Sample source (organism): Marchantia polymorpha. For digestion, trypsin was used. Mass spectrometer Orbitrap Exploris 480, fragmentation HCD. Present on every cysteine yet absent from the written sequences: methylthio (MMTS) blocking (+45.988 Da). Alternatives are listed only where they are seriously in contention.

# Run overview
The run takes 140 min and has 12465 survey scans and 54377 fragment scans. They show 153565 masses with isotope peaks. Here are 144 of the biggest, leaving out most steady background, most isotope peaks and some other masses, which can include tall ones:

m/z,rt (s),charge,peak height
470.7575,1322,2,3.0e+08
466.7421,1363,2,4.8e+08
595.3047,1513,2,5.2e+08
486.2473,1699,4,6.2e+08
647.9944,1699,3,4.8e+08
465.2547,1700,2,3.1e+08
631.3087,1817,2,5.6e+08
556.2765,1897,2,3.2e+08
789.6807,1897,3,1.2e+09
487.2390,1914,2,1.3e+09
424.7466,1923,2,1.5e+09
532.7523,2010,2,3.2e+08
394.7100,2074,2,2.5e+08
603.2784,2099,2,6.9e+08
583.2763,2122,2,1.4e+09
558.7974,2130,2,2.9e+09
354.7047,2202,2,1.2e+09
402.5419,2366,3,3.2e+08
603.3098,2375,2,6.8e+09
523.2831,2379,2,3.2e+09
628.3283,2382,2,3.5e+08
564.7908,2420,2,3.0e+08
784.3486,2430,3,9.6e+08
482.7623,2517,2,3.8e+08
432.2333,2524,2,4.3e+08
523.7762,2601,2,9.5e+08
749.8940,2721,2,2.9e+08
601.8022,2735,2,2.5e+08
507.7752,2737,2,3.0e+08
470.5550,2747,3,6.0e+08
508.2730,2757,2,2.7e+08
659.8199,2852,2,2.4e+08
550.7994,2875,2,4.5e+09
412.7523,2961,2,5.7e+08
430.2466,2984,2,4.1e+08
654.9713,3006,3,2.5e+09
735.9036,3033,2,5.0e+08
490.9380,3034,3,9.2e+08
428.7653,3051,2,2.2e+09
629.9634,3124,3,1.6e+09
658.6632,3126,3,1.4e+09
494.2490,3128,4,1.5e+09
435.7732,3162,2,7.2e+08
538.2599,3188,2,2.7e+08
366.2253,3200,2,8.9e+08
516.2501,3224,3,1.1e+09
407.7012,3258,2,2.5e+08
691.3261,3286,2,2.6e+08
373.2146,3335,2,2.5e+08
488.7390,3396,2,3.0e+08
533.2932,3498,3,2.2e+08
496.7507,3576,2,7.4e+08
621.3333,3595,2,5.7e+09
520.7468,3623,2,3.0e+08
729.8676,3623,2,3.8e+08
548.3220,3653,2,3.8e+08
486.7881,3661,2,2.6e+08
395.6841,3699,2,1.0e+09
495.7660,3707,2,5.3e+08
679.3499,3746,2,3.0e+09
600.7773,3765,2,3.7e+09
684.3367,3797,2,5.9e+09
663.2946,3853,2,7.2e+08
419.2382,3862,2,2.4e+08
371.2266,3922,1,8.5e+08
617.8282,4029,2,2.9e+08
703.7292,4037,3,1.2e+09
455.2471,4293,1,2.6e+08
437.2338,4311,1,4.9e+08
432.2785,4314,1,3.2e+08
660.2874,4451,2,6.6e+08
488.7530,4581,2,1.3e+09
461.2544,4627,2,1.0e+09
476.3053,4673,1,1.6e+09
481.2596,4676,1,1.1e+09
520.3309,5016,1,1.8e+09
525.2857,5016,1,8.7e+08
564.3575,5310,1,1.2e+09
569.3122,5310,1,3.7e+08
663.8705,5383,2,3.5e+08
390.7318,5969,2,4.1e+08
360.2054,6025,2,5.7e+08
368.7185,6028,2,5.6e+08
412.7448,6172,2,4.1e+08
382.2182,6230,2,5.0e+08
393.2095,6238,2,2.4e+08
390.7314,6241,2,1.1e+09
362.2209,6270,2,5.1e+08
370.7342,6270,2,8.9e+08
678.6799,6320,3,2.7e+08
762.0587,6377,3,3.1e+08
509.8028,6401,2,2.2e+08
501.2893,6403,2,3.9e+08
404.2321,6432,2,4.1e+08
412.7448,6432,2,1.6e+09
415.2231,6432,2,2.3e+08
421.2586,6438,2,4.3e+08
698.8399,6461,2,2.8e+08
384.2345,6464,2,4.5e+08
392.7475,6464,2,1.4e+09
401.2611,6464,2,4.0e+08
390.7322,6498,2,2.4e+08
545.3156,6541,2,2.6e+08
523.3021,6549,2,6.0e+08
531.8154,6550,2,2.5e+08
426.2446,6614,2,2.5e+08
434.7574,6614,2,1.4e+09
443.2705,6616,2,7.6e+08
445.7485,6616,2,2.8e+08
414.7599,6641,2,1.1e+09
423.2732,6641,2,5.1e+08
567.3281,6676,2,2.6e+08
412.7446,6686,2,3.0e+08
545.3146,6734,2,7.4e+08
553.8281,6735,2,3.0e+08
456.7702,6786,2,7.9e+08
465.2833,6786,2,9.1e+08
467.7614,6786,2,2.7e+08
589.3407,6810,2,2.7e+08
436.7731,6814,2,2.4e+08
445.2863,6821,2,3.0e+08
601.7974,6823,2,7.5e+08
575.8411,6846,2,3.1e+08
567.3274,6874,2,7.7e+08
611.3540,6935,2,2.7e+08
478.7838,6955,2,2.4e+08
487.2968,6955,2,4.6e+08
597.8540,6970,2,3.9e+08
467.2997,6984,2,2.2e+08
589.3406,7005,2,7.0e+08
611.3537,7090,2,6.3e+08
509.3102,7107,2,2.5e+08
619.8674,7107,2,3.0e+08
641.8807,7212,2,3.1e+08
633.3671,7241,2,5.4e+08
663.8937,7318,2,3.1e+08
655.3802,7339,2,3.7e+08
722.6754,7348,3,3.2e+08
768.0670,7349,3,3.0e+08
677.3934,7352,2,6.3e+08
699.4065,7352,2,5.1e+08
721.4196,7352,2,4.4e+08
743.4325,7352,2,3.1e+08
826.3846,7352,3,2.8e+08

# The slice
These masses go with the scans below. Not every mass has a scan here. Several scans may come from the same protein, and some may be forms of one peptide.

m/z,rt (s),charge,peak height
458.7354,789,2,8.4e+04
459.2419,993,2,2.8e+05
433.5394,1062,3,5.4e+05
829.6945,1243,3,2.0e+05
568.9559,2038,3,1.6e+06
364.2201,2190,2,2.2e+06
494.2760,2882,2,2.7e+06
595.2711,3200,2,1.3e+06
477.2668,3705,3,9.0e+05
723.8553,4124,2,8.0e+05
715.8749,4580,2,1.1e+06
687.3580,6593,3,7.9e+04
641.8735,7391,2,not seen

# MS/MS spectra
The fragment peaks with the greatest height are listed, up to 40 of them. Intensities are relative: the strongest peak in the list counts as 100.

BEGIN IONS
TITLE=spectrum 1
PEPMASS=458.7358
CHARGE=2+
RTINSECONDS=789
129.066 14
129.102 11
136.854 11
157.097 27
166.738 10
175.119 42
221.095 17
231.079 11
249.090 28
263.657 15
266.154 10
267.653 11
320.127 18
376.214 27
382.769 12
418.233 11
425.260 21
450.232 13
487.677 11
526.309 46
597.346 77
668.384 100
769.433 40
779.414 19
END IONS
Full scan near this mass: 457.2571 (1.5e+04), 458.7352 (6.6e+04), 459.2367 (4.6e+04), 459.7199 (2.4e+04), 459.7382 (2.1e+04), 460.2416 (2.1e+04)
Peak labels: 175.119 = y1 | 425.260 = y3 | 526.309 = y4 | 263.657 = y4++ | 597.346 = y5 | 668.384 = y6 | 769.433 = y7 | 249.090 = b2 | 320.127 = b3 | 376.214 = y7-H2O++ | 231.079 = b2-H2O | 221.095 = a2
Sequences that fit:
* M(ox)TAATHIR - secure
From: Protein kinase domain-containing protein (AXG93_3472s1050, A0A176WMV7)

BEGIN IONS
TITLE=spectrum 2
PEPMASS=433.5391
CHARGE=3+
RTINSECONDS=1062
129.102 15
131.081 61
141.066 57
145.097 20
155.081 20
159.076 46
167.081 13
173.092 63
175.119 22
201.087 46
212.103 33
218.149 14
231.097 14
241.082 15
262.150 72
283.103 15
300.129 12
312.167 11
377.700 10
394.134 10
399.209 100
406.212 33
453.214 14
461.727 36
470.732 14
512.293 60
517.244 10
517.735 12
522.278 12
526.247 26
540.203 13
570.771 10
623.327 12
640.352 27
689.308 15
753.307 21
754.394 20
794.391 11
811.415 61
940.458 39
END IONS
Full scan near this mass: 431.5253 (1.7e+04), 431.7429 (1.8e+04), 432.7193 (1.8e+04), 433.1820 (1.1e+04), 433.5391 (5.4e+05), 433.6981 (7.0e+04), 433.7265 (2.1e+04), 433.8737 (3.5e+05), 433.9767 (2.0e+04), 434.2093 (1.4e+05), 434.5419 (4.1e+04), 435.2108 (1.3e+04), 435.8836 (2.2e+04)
Peak labels: 175.119 = y1 | 262.150 = y2 | 399.209 = y3 | 512.293 = y4 | 640.352 = y5 | 754.394 = y6 | 377.700 = y6++ | 811.415 = y7 | 406.212 = y7++ | 940.458 = y8 | 470.732 = y8++ | 570.771 = y10++ | 159.076 = b2 | 623.327 = y5-NH3 | 312.167 = y5-NH3++ | 794.391 = y7-NH3 | 461.727 = y8-H2O++ | 526.247 = y9-H2O++ | 141.066 = b2-H2O | 212.103 = b3-H2O | 131.081 = a2 | 145.097 = internal-TA-CO | 155.081 = internal-TA-H2O | 173.092 = internal-TA | 201.087 = internal-AE | 300.129 = internal-GNQ
Sequences that fit:
* GTAEEGNQLHSR - secure
From: Uncharacterized protein (Mp_3g06930, A0AAF6AY61)

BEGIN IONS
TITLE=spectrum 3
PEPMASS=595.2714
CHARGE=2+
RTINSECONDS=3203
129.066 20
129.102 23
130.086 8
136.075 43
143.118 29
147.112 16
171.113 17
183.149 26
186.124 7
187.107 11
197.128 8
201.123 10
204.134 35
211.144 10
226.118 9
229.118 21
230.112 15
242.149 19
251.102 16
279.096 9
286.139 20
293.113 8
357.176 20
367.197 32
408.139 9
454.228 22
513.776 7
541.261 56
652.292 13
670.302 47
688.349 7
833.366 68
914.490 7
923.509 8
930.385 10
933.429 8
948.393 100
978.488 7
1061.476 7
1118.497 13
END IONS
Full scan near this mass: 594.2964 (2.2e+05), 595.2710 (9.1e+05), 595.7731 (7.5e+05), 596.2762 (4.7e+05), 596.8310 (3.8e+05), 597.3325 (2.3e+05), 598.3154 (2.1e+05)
Peak labels: 147.112 = y1 | 204.134 = y2 | 367.197 = y3 | 454.228 = y4 | 541.261 = y5 | 670.302 = y6 | 833.366 = y7 | 948.393 = y8 | 1061.476 = y9 | 1118.497 = y10 | 129.066 = b2 | 242.149 = b3 | 357.176 = b4 | 129.102 = y1-H2O | 130.086 = y1-NH3 | 186.124 = y2-H2O | 187.107 = y2-NH3 | 652.292 = y6-H2O | 930.385 = y8-H2O | 143.118 = internal-GL-CO | 171.113 = internal-GL | 201.123 = internal-LD-CO | 229.118 = internal-LD | 251.102 = internal-SY | 279.096 = internal-DY | 286.139 = internal-GLD | 293.113 = internal-YE | 408.139 = internal-DYE | 136.075 = imm. Y
Sequences that fit:
* AGLDYESSYGK - secure
From: Uncharacterized protein (AXG93_4461s1470, A0A176WS95)

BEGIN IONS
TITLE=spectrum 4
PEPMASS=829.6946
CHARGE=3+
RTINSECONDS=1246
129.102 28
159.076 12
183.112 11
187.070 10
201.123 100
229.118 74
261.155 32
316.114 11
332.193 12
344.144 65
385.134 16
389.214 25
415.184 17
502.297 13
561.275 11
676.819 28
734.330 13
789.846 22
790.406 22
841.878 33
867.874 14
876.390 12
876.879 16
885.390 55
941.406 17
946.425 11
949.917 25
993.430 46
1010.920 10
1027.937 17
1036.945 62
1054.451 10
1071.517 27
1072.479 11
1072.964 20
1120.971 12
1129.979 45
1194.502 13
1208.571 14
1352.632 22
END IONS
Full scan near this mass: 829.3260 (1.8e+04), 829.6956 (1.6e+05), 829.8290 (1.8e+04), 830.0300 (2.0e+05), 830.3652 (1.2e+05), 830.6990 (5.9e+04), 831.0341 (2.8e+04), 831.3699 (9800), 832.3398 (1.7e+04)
Peak labels: 261.155 = y2 | 332.193 = y3 | 389.214 = y4 | 502.297 = y5 | 790.406 = y9 | 1071.517 = y12 | 1208.571 = y13 | 1352.632 = y15 | 676.819 = y15++ | 734.330 = y16++ | 841.878 = y18++ | 885.390 = y19++ | 949.917 = y20++ | 993.430 = y21++ | 1036.945 = y22++ | 1129.979 = y24++ | 1194.502 = y25++ | 229.118 = b2 | 344.144 = b3 | 415.184 = b4 | 129.102 = y1-H2O | 789.846 = y17-NH3++ | 876.390 = y19-H2O++ | 876.879 = y19-NH3++ | 941.406 = y20-NH3++ | 1027.937 = y22-H2O++ | 1120.971 = y24-H2O++ | 201.123 = a2 | 159.076 = internal-AS | 187.070 = internal-DA | 316.114 = internal-EDA
Sequences that fit:
* VEDASSESSQDGSHSGHGSGSLGANK - probable
From: Uncharacterized protein (Mp_3g06930, A0AAF6AY61)

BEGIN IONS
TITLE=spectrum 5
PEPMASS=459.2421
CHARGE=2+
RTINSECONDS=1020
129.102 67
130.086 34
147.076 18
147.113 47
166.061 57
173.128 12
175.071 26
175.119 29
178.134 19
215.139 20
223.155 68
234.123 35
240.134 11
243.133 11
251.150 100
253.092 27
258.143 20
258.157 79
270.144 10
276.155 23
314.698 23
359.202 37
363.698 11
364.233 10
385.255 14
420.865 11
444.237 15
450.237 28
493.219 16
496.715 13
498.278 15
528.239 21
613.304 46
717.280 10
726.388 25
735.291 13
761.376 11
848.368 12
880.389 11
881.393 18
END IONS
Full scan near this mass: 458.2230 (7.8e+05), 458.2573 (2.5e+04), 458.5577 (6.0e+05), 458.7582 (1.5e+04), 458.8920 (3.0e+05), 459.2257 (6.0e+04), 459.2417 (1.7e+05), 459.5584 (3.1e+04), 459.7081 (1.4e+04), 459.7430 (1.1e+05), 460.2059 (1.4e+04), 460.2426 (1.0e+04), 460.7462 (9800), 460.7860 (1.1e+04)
Peak labels: nothing assigned
Sequences that fit: unknown

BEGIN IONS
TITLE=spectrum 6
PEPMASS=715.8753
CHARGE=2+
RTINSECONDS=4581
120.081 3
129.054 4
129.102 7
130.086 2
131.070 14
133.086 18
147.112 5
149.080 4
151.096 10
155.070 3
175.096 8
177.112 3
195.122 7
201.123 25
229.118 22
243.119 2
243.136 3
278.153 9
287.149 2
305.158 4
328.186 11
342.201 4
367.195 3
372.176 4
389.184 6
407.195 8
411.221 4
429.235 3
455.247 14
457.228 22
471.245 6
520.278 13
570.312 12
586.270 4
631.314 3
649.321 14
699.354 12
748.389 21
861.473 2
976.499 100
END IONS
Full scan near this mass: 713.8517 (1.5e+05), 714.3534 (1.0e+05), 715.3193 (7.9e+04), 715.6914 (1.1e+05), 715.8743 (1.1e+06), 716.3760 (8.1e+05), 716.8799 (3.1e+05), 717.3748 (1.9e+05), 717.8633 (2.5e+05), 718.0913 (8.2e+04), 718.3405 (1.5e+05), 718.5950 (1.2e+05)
Peak labels: nothing assigned
Sequences that fit: not identified

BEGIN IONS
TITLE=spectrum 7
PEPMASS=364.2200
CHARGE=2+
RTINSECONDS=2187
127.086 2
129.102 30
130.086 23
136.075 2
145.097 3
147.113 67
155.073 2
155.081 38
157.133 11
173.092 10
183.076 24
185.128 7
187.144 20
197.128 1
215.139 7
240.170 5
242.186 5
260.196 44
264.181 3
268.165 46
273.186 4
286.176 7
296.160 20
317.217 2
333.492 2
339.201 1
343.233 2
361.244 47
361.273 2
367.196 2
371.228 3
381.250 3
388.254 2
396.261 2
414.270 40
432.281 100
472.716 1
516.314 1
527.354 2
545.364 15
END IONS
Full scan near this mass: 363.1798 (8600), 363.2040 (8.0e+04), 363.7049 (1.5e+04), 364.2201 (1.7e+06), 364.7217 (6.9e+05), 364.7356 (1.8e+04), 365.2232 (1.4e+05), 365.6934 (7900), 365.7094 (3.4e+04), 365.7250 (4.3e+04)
Peak labels: 147.113 = y1 | 260.196 = y2 | 361.244 = y3 | 432.281 = y4 | 545.364 = y5 | 273.186 = y5++ | 183.076 = b2 | 296.160 = b3 | 367.196 = b4 | 129.102 = y1-H2O | 130.086 = y1-NH3 | 242.186 = y2-H2O | 343.233 = y3-H2O | 414.270 = y4-H2O | 527.354 = y5-H2O | 264.181 = y5-H2O++ | 155.081 = a2 | 268.165 = a3 | 339.201 = a4 | 145.097 = internal-AT-CO | 157.133 = internal-AL-CO | 173.092 = internal-AT | 185.128 = internal-AL | 187.144 = internal-TL-CO | 197.128 = internal-TL-H2O | 215.139 = internal-TL | 286.176 = internal-LAT
Sequences that fit:
* (pyro)-QALATLK - favoured
* (pyro)-QLAATLK - outside chance
The peaks leave doubt about the order of one residue pair.

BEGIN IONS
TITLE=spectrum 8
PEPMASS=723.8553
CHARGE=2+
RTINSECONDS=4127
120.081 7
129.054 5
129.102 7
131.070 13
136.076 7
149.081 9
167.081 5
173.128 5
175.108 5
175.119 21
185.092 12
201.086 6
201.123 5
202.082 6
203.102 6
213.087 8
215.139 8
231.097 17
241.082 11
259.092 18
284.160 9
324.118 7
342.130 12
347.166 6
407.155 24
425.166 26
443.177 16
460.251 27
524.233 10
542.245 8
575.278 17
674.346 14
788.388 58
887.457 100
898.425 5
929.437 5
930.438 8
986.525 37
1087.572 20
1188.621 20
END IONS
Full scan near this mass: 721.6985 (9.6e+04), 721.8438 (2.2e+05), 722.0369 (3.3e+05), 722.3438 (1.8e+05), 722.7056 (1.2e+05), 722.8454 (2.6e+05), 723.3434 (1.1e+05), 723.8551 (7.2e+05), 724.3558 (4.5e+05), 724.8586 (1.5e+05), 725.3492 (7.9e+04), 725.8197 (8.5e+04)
Peak labels: 175.119 = y1 | 347.166 = y3 | 460.251 = y4 | 575.278 = y5 | 674.346 = y6 | 788.388 = y7 | 887.457 = y8 | 986.525 = y9 | 1087.572 = y10 | 1188.621 = y11 | 259.092 = b2 | 241.082 = b2-H2O | 342.130 = b3-H2O | 443.177 = b4-H2O | 542.245 = b5-H2O | 231.097 = a2 | 173.128 = internal-TV-CO | 175.108 = internal-TT-CO | 185.092 = internal-TT-H2O | 201.123 = internal-TV | 203.102 = internal-TT
Sequences that fit:
* EETTVVNVDLGDR - secure
From: 3-dehydroquinate synthase (AXG93_4324s1570, A0A176W020)

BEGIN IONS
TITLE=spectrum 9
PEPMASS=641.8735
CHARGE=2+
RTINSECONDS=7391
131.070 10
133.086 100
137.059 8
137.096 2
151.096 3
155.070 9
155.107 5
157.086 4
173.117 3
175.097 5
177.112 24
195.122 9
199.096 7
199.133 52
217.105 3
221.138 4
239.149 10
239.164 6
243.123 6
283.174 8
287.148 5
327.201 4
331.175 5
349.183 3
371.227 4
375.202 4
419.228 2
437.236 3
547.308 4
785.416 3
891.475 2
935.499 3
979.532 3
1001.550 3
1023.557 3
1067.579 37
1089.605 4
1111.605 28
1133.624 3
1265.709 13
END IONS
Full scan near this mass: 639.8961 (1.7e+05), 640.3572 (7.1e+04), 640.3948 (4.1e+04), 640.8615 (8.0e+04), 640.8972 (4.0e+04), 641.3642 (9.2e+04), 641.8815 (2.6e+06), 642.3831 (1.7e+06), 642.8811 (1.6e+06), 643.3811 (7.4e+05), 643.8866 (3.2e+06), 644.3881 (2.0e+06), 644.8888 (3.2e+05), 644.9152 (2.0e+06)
Peak labels: nothing assigned
Sequences that fit: not identified

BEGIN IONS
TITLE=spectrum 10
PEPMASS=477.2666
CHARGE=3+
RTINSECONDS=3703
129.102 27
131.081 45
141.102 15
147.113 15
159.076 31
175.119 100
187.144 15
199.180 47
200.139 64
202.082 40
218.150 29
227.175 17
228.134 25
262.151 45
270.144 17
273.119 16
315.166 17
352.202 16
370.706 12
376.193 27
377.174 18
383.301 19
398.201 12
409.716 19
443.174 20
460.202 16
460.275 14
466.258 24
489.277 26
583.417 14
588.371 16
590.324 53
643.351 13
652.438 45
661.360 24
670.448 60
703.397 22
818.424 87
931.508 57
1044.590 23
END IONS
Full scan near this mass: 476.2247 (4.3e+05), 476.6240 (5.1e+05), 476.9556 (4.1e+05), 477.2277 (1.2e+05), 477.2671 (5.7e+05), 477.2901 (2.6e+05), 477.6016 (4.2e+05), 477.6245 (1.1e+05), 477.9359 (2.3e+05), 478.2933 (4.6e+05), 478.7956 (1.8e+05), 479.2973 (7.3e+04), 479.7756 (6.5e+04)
Peak labels: 147.113 = y1 | 218.150 = y2 | 460.275 = y4 | 588.371 = y5 | 703.397 = y6 | 352.202 = y6++ | 818.424 = y7 | 409.716 = y7++ | 931.508 = y8 | 466.258 = y8++ | 1044.590 = y9 | 159.076 = b2 | 273.119 = b3 | 129.102 = y1-H2O | 200.139 = y2-H2O | 131.081 = a2 | 315.166 = internal-SNI
Sequences that fit:
* ASNILLN(deam)DKLEAK - secure
From: Protein kinase domain-containing protein (AXG93_3472s1050, A0A176WMV7)

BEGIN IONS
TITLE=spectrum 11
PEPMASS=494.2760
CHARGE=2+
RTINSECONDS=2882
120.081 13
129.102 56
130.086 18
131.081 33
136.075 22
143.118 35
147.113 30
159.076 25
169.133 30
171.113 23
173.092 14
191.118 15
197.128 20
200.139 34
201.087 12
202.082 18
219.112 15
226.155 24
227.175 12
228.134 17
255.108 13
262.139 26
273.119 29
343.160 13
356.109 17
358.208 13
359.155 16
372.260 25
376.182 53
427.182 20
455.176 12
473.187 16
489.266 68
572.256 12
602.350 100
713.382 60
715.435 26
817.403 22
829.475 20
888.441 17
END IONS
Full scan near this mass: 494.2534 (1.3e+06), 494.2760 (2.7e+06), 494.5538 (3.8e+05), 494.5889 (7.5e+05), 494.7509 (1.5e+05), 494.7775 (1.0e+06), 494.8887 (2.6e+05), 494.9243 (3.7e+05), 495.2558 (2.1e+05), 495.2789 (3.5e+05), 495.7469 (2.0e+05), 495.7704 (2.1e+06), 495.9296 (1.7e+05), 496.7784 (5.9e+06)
Compared with scan 10, this peptide measures about 442.24 Da lighter. The peaks in common include scan 10's b2, b3 and y1. Moved by the same mass: that scan's y7 to 376.182 (y3 here), y8 to 489.266 (y4 here), y9 to 602.350 (y5 here).
Peak labels: 147.113 = y1 | 262.139 = y2 | 376.182 = y3 | 489.266 = y4 | 602.350 = y5 | 715.435 = y6 | 829.475 = y7 | 159.076 = b2 | 273.119 = b3 | 129.102 = y1-H2O | 130.086 = y1-NH3 | 359.155 = y3-NH3 | 255.108 = b3-H2O | 131.081 = a2 | 200.139 = internal-NI-CO | 202.082 = internal-SN | 227.175 = internal-IL | 228.134 = internal-NI | 343.160 = internal-LND
Sequences that fit:
* ASNILLNDK - secure
From: Protein kinase domain-containing protein (AXG93_3472s1050, A0A176WMV7)
Another precursor seems to contribute: EEDVVPVPDEPKK/3 at m/z 494.25, with 372.260 = y3 | 473.187 = b4 | 572.256 = b5 | 713.382 = y6

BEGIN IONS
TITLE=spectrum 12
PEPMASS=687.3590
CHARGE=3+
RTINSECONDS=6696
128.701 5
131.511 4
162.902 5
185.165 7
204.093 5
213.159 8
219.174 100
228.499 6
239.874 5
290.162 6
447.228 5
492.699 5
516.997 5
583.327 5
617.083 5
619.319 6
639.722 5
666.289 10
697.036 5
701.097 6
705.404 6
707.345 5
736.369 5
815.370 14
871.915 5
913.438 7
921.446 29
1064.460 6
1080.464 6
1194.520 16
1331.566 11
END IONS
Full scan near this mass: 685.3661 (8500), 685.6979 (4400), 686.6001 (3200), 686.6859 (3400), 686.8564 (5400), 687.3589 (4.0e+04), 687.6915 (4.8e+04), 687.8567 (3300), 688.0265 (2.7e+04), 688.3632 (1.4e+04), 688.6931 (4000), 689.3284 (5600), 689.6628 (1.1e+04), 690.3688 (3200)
Peak labels: nothing assigned
Sequences that fit: not identified

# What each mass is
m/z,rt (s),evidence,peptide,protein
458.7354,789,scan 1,M(ox)TAATHIR,Protein kinase domain-containing protein (A0A176WMV7)
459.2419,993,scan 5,unknown,-
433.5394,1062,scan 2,GTAEEGNQLHSR,Uncharacterized protein (A0AAF6AY61)
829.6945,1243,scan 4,VEDASSESSQDGSHSGHGSGSLGANK,Uncharacterized protein (A0AAF6AY61)
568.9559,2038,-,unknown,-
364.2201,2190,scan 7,(pyro)-QALATLK (uncertain),-
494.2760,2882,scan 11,ASNILLNDK,Protein kinase domain-containing protein (A0A176WMV7)
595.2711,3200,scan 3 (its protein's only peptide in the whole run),AGLDYESSYGK,Uncharacterized protein (A0A176WS95) (rests on one peptide)
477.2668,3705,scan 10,ASNILLN(deam)DKLEAK,Protein kinase domain-containing protein (A0A176WMV7)
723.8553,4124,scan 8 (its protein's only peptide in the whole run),EETTVVNVDLGDR,3-dehydroquinate synthase (A0A176W020) (rests on one peptide)
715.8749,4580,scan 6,unknown,-
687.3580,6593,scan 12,unknown,-
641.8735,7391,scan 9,unknown,-

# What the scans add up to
- Scans 1, 10 and 11: 3 peptides of Protein kinase domain-containing protein (AXG93_3472s1050, A0A176WMV7). These scans cover residues 194-201 and 705-717 of its 913 residues.
- Scans 2 and 4: 2 peptides of Uncharacterized protein (Mp_3g06930, A0AAF6AY61). These scans cover residues 9-20 and 26-51 of its 863 residues.